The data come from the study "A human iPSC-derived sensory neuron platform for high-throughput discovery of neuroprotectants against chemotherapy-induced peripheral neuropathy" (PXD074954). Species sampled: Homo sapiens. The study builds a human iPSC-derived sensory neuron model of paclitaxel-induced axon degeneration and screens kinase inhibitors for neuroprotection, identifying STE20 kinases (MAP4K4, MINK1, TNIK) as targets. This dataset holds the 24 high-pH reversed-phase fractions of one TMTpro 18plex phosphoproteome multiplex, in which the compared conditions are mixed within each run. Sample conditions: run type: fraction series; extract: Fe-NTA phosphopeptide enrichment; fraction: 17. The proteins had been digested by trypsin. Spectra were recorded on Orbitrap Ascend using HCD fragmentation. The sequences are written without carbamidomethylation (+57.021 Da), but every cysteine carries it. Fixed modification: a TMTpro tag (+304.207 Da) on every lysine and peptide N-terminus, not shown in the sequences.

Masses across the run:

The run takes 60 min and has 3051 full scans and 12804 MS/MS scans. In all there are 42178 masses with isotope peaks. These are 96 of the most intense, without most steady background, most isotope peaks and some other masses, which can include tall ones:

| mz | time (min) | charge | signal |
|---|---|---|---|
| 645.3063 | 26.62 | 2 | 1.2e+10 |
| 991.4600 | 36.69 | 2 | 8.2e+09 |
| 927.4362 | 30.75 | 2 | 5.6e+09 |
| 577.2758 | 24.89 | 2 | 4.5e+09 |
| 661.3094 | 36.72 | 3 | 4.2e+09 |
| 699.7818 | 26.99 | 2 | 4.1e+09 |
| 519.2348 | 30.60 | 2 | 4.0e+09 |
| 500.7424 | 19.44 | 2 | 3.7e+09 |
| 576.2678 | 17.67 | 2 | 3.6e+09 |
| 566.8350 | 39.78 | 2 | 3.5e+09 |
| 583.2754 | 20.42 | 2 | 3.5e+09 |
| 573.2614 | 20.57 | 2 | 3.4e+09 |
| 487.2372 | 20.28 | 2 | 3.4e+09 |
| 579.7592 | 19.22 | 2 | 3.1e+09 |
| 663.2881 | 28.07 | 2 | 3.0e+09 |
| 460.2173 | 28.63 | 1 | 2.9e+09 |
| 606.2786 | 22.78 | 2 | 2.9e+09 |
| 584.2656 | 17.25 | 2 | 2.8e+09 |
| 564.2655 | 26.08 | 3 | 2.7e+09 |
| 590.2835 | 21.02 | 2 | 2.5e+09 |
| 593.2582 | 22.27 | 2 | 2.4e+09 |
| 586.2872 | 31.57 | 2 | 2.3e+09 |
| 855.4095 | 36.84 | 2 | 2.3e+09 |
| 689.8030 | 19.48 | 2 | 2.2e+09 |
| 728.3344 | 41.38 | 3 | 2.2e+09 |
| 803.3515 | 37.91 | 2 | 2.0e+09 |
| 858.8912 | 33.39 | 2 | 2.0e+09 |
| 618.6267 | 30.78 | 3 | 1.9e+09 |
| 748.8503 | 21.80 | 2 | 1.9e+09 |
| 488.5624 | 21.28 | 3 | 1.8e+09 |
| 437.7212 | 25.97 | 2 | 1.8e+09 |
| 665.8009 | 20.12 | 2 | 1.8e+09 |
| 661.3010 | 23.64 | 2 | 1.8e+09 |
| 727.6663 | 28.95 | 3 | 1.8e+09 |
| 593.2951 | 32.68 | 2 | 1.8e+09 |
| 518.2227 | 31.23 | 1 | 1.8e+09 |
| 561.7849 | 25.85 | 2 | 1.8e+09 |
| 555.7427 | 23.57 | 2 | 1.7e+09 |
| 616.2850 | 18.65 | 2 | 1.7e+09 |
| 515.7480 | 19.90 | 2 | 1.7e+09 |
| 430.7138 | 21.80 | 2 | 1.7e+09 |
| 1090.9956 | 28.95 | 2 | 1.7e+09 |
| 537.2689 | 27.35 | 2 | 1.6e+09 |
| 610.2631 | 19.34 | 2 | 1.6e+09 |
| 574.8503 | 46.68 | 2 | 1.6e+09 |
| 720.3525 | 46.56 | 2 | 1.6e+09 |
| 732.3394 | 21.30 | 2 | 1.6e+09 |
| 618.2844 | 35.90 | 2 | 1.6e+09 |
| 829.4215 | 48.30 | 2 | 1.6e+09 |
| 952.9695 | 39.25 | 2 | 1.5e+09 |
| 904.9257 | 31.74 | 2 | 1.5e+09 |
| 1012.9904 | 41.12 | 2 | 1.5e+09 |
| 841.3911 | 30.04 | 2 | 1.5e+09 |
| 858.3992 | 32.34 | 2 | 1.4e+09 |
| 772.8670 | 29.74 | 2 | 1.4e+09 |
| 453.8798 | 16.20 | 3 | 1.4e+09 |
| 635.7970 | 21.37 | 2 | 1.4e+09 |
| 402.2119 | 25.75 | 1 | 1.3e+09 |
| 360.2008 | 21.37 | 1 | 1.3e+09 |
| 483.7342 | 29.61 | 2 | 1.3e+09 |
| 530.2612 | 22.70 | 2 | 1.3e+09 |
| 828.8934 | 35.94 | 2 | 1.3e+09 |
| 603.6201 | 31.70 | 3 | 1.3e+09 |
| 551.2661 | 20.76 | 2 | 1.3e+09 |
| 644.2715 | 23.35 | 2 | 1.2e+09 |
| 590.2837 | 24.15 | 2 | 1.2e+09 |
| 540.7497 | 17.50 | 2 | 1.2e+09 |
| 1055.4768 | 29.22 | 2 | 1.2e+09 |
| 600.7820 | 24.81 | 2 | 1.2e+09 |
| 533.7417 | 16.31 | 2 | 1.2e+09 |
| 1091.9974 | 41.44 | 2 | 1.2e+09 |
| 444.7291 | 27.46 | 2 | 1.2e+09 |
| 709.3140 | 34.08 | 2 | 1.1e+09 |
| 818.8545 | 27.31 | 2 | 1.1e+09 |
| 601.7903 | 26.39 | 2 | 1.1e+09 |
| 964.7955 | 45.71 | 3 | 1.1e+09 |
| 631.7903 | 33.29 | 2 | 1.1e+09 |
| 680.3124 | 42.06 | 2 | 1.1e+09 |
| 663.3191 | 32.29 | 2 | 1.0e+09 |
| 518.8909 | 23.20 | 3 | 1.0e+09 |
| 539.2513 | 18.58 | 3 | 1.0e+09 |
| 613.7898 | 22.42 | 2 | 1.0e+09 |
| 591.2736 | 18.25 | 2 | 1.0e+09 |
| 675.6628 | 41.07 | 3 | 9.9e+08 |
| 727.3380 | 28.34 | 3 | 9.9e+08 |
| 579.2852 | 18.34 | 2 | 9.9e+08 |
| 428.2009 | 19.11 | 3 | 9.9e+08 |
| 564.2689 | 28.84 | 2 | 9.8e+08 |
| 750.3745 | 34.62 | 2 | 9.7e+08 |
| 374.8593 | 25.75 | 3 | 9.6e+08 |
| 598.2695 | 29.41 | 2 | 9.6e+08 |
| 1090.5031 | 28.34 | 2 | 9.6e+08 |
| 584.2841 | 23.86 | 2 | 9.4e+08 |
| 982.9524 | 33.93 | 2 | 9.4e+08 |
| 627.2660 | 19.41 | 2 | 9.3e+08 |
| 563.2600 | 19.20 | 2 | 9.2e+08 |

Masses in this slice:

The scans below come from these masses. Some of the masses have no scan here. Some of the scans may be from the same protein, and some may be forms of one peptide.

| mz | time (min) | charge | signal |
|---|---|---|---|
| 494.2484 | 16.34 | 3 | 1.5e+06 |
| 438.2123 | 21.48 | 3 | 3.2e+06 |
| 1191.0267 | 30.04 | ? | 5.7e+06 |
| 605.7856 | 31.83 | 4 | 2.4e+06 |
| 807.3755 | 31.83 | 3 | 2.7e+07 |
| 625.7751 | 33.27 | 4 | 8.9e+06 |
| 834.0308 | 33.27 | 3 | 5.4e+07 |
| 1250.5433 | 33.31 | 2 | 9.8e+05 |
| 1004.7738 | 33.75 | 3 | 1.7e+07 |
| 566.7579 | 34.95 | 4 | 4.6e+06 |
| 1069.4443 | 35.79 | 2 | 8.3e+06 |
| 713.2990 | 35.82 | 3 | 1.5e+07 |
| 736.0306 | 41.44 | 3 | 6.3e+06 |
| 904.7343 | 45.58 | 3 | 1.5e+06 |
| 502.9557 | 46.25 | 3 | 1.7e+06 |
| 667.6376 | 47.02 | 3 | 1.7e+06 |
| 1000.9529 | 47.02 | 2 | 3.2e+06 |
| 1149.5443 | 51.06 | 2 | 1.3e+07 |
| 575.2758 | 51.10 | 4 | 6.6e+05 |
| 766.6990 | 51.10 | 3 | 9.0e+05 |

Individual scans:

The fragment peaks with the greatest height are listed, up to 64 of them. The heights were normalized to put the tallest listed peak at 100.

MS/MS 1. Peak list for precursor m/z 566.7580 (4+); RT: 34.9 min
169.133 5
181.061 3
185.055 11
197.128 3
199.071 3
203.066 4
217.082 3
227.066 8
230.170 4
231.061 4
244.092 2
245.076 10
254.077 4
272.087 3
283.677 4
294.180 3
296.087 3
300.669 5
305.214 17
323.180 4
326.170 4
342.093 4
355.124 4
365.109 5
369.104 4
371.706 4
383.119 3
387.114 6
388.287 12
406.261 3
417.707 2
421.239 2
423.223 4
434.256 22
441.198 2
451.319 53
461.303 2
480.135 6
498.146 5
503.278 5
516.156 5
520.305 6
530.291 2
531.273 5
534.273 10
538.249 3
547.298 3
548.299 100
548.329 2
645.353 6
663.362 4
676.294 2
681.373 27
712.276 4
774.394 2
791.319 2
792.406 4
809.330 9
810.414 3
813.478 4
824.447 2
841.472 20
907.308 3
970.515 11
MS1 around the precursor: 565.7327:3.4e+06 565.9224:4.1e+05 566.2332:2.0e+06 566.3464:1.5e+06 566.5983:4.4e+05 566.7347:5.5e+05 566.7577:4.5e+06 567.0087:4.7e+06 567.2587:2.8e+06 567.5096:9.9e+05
Best candidate: ENPPVEDS(ph)SDEDDK [tentative]; or ENPPVEDSS(ph)DEDDK [tentative]
Peak labels for the leading candidate:
169.133 → int(PV-CO)
185.055 → int(SD-H2O)
197.128 → int(PV)
203.066 → int(SD)
217.082 → int(ED-CO)
227.066 → int(ED-H2O)
231.061 → int(DD)
245.076 → int(ED)
283.677 → y2++
294.180 → int(PPV)
305.214 → tag ion
326.170 → int(PVE)
406.261 → a1
423.223 → int(PPVE)
434.256 → b1
441.198 → int(PVED)
451.319 → y1
520.305 → a2
530.291 → b2-H2O
531.273 → b2-NH3
538.249 → int(PPVED)
548.299 → b2
645.353 → b3
663.362 → y3-H2O
681.373 → y3
712.276 → y9++
792.406 → y4-H2O
810.414 → y4
813.478 → a5
824.447 → b5-NH3
841.472 → b5
970.515 → b6

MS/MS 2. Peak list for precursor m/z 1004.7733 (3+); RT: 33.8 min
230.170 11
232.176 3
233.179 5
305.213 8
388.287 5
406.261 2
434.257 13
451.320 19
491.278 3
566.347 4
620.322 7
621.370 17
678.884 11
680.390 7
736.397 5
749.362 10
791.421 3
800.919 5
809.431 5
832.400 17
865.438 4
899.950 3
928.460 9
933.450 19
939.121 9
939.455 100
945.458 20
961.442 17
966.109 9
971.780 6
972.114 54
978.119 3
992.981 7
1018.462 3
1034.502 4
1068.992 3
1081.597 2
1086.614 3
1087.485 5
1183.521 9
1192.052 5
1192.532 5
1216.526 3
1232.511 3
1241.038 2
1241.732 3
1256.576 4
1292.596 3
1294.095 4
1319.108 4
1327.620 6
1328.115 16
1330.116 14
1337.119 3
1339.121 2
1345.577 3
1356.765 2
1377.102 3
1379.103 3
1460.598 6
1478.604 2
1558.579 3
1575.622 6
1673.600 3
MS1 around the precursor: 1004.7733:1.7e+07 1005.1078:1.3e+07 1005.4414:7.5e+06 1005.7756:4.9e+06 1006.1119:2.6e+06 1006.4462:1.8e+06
Best candidate: EGEET(ph)EGS(ph)EEDDKENDK [firm]
Peak labels:
305.213 → tag ion
406.261 → a1
434.257 → b1
451.320 → y1
491.278 → b2
566.347 → y2
620.322 → b3
621.370 → y5++
678.884 → y6++
680.390 → y3
736.397 → y7++
749.362 → b4
791.421 → y4-H2O
800.919 → y8++
809.431 → y4
832.400 → b5-H3PO4
865.438 → y9++
899.950 → y10-H3PO4++
928.460 → y11-H3PO4++
961.442 → b6-H3PO4
972.114 → prec-H3PO4+++
992.981 → y12-H3PO4++
1018.462 → b7-H3PO4
1232.511 → b16-H3PO4++
1241.038 → y16-H3PO4++
1241.732 → y5
1356.765 → y6
1558.579 → b11-H3PO4
1673.600 → b12-H3PO4

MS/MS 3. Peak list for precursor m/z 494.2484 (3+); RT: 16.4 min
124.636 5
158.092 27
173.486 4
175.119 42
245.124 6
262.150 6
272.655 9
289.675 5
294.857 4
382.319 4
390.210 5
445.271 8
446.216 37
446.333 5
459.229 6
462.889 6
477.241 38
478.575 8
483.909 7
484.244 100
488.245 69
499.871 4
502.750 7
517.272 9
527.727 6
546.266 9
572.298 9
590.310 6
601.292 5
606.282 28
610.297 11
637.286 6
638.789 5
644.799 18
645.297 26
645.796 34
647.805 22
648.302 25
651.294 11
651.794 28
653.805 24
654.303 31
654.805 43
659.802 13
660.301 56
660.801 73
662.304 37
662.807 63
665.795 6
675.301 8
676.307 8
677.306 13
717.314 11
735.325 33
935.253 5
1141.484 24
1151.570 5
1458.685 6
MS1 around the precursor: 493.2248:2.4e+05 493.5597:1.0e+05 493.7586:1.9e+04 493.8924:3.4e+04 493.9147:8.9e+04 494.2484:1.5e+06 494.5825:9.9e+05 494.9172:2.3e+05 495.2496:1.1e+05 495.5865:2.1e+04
Best candidate: S(-h2o)SEREESQSR [tentative]; or SS(-h2o)EREESQSR [tentative]
Peak labels for the leading candidate:
158.092 → y1-NH3
175.119 → y1
245.124 → y2-NH3
262.150 → y2
390.210 → y3
446.216 → y7++
459.229 → y4-H2O
477.241 → y4
488.245 → prec-H2O+++
502.750 → b6++
546.266 → b7++
572.298 → b3-H2O
590.310 → b3
601.292 → b8-H2O++
606.282 → y5
610.297 → b8++
645.297 → b9-NH3++
645.796 → b9-NH3++ 13C
653.805 → b9++
654.303 → b9++ 13C
654.805 → b9++ 13C2
717.314 → y6-H2O
735.325 → y6

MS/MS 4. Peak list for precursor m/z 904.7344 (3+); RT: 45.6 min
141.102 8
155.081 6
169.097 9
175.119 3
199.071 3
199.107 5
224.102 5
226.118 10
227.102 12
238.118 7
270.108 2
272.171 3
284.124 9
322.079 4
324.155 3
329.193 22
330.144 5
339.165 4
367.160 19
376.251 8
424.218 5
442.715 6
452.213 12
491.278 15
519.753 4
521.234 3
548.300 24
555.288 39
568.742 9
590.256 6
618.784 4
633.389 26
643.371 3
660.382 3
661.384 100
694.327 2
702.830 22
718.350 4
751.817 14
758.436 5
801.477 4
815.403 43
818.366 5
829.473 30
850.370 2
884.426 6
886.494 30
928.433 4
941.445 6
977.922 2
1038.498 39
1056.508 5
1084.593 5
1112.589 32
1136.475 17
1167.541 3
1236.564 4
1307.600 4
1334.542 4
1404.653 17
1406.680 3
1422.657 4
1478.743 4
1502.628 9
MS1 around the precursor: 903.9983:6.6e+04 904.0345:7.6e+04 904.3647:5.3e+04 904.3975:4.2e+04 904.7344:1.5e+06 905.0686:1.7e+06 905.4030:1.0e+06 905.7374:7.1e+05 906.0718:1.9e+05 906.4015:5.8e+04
Best candidate: AN(deam)GLPAGPEPAS(ph)EPGS(ph)PYPEGPR [good]
Peak labels:
141.102 → int(PA-CO)
155.081 → int(GP)
169.097 → int(PA)
175.119 → y1
199.107 → int(PE-CO)
226.118 → int(PAG)
227.102 → int(PE)
272.171 → y2
284.124 → int(GPE)
322.079 → int(PGS(ph))
324.155 → int(PEP)
329.193 → y3
376.251 → b1
442.715 → y8-H3PO4++
452.213 → int(PAGPE)
491.278 → b2
519.753 → y10-H3PO4++
548.300 → b3
555.288 → y5
568.742 → y10++
633.389 → a4
643.371 → b4-H2O
661.384 → b4
718.350 → y6
751.817 → y14-H3PO4++
758.436 → b5
801.477 → a6
815.403 → y7
829.473 → b6
884.426 → y8-H3PO4
886.494 → b7
941.445 → y9-H3PO4
1038.498 → y10-H3PO4
1084.593 → a9
1112.589 → b9
1136.475 → y10
1167.541 → y11-H3PO4
1334.542 → y12-H3PO4
1478.743 → b13-H3PO4
1502.628 → y14-H3PO4

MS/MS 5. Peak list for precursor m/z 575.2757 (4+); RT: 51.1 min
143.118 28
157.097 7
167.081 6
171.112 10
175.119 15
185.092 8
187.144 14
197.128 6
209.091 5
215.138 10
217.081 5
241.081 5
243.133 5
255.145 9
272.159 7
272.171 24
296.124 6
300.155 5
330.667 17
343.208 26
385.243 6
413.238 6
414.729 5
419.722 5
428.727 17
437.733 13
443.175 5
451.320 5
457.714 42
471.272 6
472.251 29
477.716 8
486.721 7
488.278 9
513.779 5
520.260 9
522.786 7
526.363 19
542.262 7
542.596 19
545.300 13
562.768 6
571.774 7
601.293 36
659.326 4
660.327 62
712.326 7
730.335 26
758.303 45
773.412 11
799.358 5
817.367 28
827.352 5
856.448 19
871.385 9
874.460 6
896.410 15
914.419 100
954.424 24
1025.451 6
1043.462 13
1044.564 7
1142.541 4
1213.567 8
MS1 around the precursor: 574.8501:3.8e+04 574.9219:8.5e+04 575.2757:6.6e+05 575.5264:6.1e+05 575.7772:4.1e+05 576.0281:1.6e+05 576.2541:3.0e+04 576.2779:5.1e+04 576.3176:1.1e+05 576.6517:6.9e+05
Best candidate: S(ph)GGGDLTLGLEPSEEEAPR [firm]
Peak labels:
143.118 → int(LG-CO)
157.097 → int(PS-CO)
167.081 → int(PS-H2O)
171.112 → int(LG)
175.119 → y1
185.092 → int(PS)
187.144 → int(LT-CO)
197.128 → int(LT-H2O)
215.138 → int(LT)
217.081 → int(SE)
243.133 → int(LE)
255.145 → y2-NH3
272.159 → int(TLG)
272.171 → y2
300.155 → int(GLE)
343.208 → y3
385.243 → int(LTLG)
413.238 → int(LGLE)
443.175 → int(EPSE)
457.714 → y8++
472.251 → y4
488.278 → b3-H3PO4
545.300 → b4-H3PO4
601.293 → y5
660.327 → b5-H3PO4
712.326 → y6-H2O
730.335 → y6
758.303 → b5
773.412 → b6-H3PO4
799.358 → y7-H2O
817.367 → y7
871.385 → b6
874.460 → b7-H3PO4
896.410 → y8-H2O
914.419 → y8
954.424 → b7-H2O
1025.451 → y9-H2O
1043.462 → y9
1044.564 → b9-H3PO4
1142.541 → b9
1213.567 → y11

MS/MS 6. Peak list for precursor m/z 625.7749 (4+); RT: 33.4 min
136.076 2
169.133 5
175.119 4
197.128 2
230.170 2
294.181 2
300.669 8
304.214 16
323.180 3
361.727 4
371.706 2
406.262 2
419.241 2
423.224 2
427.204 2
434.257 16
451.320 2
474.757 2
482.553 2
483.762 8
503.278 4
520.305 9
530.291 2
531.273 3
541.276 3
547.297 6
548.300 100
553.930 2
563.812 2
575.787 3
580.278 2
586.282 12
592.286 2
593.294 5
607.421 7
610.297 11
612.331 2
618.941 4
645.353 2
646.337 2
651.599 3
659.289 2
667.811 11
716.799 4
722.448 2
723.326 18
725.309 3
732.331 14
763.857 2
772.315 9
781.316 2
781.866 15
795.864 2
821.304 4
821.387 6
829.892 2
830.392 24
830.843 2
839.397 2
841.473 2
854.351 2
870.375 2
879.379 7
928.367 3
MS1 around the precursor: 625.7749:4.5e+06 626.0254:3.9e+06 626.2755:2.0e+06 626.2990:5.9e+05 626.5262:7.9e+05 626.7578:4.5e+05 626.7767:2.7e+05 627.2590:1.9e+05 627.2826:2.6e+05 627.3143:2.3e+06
Best candidate: ENPPVEDS(ph)S(ph)DEDDKR [firm]
Peak labels:
169.133 → int(PV-CO)
175.119 → y1
197.128 → int(PV)
294.181 → int(PPV)
304.214 → y2++
361.727 → y3++
406.262 → a1
419.241 → y4++
423.224 → int(PPVE)
434.257 → b1
474.757 → y5-H2O++
483.762 → y5++
520.305 → a2
530.291 → b2-H2O
531.273 → b2-NH3
541.276 → y6++
548.300 → b2
575.787 → y7-H3PO4++
607.421 → y2
645.353 → b3
651.599 → y13+++
659.289 → y8-H3PO4++
716.799 → y9-H3PO4++
722.448 → y3
781.316 → y10-H3PO4++
821.304 → y10-H2O++
841.473 → b5
879.379 → y12-H3PO4++
928.367 → y12++

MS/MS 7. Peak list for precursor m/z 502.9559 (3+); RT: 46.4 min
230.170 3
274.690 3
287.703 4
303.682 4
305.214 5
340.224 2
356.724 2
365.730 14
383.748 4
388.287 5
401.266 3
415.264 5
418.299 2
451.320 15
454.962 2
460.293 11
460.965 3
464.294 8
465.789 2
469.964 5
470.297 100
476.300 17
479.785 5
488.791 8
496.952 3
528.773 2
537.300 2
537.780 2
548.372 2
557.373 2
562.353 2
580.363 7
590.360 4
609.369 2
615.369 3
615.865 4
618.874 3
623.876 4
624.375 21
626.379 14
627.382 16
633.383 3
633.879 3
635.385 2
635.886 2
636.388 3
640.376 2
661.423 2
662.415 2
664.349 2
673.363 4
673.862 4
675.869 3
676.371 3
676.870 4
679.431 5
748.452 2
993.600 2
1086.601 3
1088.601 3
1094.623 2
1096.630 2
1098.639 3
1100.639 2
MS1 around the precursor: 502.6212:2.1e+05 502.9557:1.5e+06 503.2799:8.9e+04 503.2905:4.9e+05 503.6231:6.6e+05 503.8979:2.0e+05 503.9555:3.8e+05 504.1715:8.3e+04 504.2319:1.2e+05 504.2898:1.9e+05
Best candidate: IRSS(ph)VEK [fair]; or IRS(ph)SVEK [speculative]
Peak labels for the leading candidate:
287.703 → b2++
305.214 → tag ion
365.730 → b4-H3PO4++
415.264 → b5-H3PO4++
418.299 → b1
451.320 → y1
470.297 → prec-H3PO4+++
479.785 → b6-H3PO4++
496.952 → prec-H2O+++
528.773 → b6++
557.373 → b2-NH3
562.353 → y2-H2O
580.363 → y2
661.423 → y3-H2O
679.431 → y3
748.452 → y4-H3PO4

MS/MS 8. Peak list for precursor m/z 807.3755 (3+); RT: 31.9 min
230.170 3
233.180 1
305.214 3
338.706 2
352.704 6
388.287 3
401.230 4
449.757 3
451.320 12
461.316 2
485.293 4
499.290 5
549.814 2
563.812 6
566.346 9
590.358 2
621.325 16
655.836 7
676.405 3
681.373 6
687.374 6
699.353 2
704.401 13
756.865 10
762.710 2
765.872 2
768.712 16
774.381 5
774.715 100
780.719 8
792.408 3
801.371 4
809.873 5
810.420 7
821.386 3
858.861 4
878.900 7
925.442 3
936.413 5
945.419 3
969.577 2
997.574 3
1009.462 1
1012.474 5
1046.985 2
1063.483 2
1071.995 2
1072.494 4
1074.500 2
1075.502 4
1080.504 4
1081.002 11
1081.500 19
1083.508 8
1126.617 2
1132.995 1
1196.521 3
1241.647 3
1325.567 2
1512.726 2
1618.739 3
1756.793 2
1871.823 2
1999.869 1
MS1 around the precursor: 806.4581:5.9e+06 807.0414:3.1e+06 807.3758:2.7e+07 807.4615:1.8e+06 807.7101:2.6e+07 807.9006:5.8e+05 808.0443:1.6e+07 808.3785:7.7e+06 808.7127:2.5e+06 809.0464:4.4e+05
Best candidate: RENPPVEDS(ph)SDEDDK [firm]
Peak labels:
305.214 → tag ion
352.704 → b3++
401.230 → b4++
449.757 → b5++
451.320 → y1
461.316 → b1
499.290 → b6++
563.812 → b7++
566.346 → y2
590.358 → b2
621.325 → b8++
655.836 → b9-H3PO4++
676.405 → a3
681.373 → y3
687.374 → b3-NH3
699.353 → b10-H3PO4++
704.401 → b3
756.865 → b11-H3PO4++
774.715 → prec-H3PO4+++
792.408 → y4-H2O
801.371 → prec-H2O+++
809.873 → y12-H3PO4++
810.420 → y4
821.386 → b12-H3PO4++
858.861 → y12++
878.900 → b13-H3PO4++
925.442 → y5
936.413 → b14-H3PO4++
969.577 → a6
997.574 → b6
1012.474 → y6
1081.500 → y7-H3PO4
1126.617 → b7
1196.521 → y8-H3PO4
1241.647 → b8
1325.567 → y9-H3PO4
1512.726 → b11-H3PO4
1618.739 → y12-H3PO4
1756.793 → b13-H3PO4
1871.823 → b14-H3PO4

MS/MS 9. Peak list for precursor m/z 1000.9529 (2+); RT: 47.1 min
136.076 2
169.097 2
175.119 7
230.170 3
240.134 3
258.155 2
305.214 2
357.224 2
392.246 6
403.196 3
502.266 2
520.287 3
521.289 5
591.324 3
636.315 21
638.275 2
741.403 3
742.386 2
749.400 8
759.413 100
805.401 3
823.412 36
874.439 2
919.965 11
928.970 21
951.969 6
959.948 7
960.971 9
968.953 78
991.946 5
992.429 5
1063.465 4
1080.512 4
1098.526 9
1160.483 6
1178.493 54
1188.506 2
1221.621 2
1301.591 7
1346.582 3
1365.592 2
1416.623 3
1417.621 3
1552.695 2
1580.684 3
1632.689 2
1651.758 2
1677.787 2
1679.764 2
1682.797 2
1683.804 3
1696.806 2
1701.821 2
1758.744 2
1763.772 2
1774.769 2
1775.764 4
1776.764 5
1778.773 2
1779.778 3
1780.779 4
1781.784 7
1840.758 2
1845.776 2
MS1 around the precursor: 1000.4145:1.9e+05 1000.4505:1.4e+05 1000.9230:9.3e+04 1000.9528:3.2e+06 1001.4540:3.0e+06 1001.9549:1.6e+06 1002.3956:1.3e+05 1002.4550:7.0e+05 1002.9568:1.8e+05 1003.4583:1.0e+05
Best candidate: SEDIY(ph)ADPAAYVM(ox)R [firm]
Peak labels:
136.076 → immonium Y
175.119 → y1
240.134 → int(PAA)
258.155 → y2-CH4SO
305.214 → tag ion
357.224 → y3-CH4SO
392.246 → b1
403.196 → int(PAAY)
502.266 → int(PAAYV)
520.287 → y4-CH4SO
521.289 → b2
591.324 → y5-CH4SO
636.315 → b3
749.400 → b4
759.413 → y7-CH4SO
823.412 → y7
874.439 → y8-CH4SO
951.969 → prec-H3PO4++
968.953 → prec-CH4SO++
991.946 → prec-H2O++
992.429 → b5
1063.465 → b6
1160.483 → b7-H2O
1178.493 → b7
1188.506 → y10-CH4SO
1301.591 → y11-CH4SO
1346.582 → b9
1365.592 → y11
1416.623 → y12-CH4SO
1417.621 → b10
1552.695 → a11
1580.684 → b11
1651.758 → a12
1679.764 → b12

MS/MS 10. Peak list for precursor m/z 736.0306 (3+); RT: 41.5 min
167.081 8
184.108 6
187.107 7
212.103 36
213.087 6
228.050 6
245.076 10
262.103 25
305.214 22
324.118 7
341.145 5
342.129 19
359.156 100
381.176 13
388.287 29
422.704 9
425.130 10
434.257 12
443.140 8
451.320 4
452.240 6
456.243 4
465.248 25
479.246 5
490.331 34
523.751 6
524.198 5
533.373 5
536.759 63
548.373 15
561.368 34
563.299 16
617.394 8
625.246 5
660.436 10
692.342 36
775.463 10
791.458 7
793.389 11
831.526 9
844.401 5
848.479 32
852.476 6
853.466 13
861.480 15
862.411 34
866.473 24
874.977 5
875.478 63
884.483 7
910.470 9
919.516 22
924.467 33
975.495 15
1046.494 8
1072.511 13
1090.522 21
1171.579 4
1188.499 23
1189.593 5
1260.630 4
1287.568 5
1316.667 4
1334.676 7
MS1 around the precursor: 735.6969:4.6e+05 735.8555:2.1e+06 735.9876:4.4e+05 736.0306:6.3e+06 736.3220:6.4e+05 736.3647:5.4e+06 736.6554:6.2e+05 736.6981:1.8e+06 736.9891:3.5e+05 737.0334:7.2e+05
Best candidate: EEETS(ph)IDVAGKPNE [firm]
Peak labels:
184.108 → int(PN-CO)
212.103 → int(PN)
245.076 → y2-NH3
262.103 → y2
305.214 → tag ion
341.145 → y3-H2O
342.129 → y3-NH3
359.156 → y3
434.257 → b1
490.331 → int(GK)
561.368 → int(AGK)
563.299 → b2
660.436 → int(VAGK)
692.342 → b3
791.458 → y4
793.389 → b4
848.479 → y5
862.411 → b5-H3PO4
875.478 → b11-H3PO4++
919.516 → y6
924.467 → b11++
975.495 → b6-H3PO4
1090.522 → b7-H3PO4
1188.499 → b7
1189.593 → b8-H3PO4
1260.630 → b9-H3PO4
1287.568 → b8

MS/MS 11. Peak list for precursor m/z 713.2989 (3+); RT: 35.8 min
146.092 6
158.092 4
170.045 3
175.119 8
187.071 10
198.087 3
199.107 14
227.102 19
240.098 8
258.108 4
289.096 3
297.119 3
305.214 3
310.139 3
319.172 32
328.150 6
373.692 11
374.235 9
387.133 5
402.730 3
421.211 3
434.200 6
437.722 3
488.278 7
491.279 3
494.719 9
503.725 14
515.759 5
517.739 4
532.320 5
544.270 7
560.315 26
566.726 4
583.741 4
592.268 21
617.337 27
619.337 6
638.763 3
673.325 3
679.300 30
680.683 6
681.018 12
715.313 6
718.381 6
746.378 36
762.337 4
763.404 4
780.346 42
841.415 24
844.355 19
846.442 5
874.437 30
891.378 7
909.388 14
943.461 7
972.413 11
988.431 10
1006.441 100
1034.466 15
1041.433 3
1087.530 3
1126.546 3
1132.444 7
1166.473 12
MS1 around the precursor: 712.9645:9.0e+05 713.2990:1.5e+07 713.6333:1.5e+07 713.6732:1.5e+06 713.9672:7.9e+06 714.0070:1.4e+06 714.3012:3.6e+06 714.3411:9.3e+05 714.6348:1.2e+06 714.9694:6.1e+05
Best candidate: S(ph)WGEQCPETSGTDSGR [firm]
Peak labels:
158.092 → y1-NH3
175.119 → y1
187.071 → int(GE)
199.107 → int(PE-CO)
227.102 → int(PE)
240.098 → int(EQ-H2O)
258.108 → int(EQ)
289.096 → int(QC)
305.214 → tag ion
310.139 → int(PET-H2O)
319.172 → y3
328.150 → int(PET)
387.133 → int(CPE)
434.200 → y4
494.719 → y10-H2O++
503.725 → y10++
560.315 → b2-H3PO4
583.741 → y11++
592.268 → y6
617.337 → b3-H3PO4
638.763 → y12-H2O++
679.300 → y7
715.313 → b3
746.378 → b4-H3PO4
762.337 → y8-H2O
780.346 → y8
844.355 → b4
874.437 → b5-H3PO4
891.378 → y9-H2O
909.388 → y9
972.413 → b5
988.431 → y10-H2O
1006.441 → y10
1034.466 → b6-H3PO4
1132.444 → b6
1166.473 → y11

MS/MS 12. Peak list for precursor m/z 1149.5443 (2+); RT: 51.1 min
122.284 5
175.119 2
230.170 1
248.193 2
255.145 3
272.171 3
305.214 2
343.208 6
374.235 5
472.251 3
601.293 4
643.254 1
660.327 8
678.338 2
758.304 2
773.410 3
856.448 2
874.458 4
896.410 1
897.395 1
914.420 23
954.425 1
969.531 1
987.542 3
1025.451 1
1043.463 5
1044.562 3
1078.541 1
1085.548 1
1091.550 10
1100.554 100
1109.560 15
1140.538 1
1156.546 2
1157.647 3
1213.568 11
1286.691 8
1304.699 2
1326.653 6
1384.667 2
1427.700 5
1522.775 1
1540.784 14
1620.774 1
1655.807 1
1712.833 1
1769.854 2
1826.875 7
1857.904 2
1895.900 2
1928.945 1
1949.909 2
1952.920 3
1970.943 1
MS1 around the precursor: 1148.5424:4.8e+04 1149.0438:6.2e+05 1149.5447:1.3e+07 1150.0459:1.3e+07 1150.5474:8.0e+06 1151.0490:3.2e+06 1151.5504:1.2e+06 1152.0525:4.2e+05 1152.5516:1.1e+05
The same neutral mass as scan 5, in a different charge state and at about the same time. The peaks in common include that scan's y1, y2, y3, y4, y5, y8, y9 and y11.
Best candidate: S(ph)GGGDLTLGLEPSEEEAPR [firm]
Peak labels:
175.119 → y1
255.145 → y2-NH3
272.171 → y2
305.214 → tag ion
343.208 → y3
472.251 → y4
601.293 → y5
643.254 → int(PSEEEA)
660.327 → b5-H3PO4
758.304 → b5
773.410 → b6-H3PO4
874.458 → b7-H3PO4
896.410 → y8-H2O
897.395 → y8-NH3
914.420 → y8
954.425 → b7-H2O
987.542 → b8-H3PO4
1025.451 → y9-H2O
1043.463 → y9
1044.562 → b9-H3PO4
1100.554 → prec-H3PO4++
1140.538 → prec-H2O++
1156.546 → y10
1157.647 → b10-H3PO4
1213.568 → y11
1286.691 → b11-H3PO4
1326.653 → y12
1384.667 → b11
1427.700 → y13
1522.775 → y14-H2O
1540.784 → y14
1655.807 → y15
1712.833 → y16
1769.854 → y17
1826.875 → y18
1857.904 → b16-H3PO4
1928.945 → b17-H3PO4

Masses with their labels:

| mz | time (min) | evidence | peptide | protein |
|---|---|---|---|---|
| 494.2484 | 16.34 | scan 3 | S(-h2o)SEREESQSR (site uncertain) | PPIG |
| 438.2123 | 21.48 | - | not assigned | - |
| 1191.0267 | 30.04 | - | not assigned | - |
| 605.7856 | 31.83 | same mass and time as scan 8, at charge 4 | RENPPVEDS(ph)SDEDDK | STT3B |
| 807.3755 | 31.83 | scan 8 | RENPPVEDS(ph)SDEDDK | STT3B |
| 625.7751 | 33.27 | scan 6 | ENPPVEDS(ph)S(ph)DEDDKR | STT3B |
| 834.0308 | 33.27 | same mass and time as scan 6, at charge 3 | ENPPVEDS(ph)S(ph)DEDDKR | STT3B |
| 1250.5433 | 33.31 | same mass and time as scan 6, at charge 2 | ENPPVEDS(ph)S(ph)DEDDKR | STT3B |
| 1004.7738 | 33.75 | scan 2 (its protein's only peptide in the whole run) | EGEET(ph)EGS(ph)EEDDKENDK | NASP (rests on one peptide) |
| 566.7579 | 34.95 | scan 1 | ENPPVEDS(ph)SDEDDK (site uncertain) | STT3B |
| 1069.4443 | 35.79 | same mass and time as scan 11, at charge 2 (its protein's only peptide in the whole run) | S(ph)WGEQCPETSGTDSGR | ITPKB (rests on one peptide) |
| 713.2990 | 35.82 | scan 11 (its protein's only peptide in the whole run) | S(ph)WGEQCPETSGTDSGR | ITPKB (rests on one peptide) |
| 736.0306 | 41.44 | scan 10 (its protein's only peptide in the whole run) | EEETS(ph)IDVAGKPNE | SLC16A1 (rests on one peptide) |
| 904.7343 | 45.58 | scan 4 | AN(deam)GLPAGPEPAS(ph)EPGS(ph)PYPEGPR | PLEKHA6 |
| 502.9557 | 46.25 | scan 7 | IRSS(ph)VEK (site uncertain) | PPIG |
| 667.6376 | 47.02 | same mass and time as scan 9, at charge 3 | SEDIY(ph)ADPAAYVM(ox)R | PLEKHA6 |
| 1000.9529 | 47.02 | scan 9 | SEDIY(ph)ADPAAYVM(ox)R | PLEKHA6 |
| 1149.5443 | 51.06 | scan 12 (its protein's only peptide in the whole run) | S(ph)GGGDLTLGLEPSEEEAPR | ERBB2 (rests on one peptide) |
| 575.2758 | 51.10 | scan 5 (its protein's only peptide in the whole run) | S(ph)GGGDLTLGLEPSEEEAPR | ERBB2 (rests on one peptide) |
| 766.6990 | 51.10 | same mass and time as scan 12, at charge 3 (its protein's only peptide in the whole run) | S(ph)GGGDLTLGLEPSEEEAPR | ERBB2 (rests on one peptide) |

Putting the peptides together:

- Scans 1, 6 and 8: 3 peptides of Dolichyl-diphosphooligosaccharide--protein glycosyltransferase subunit STT3B (STT3B, Q8TCJ2). These scans cover residues 490-505 of its 826 residues.
- Scans 3 and 7: 2 peptides of Peptidyl-prolyl cis-trans isomerase G (PPIG, Q13427). These scans cover residues 630-639 and 714-720 of its 754 residues.
- Scans 4 and 9: 2 peptides of Pleckstrin homology domain-containing family A member 6 (PLEKHA6, Q9Y2H5). These scans cover residues 236-258 and 488-501 of its 1048 residues.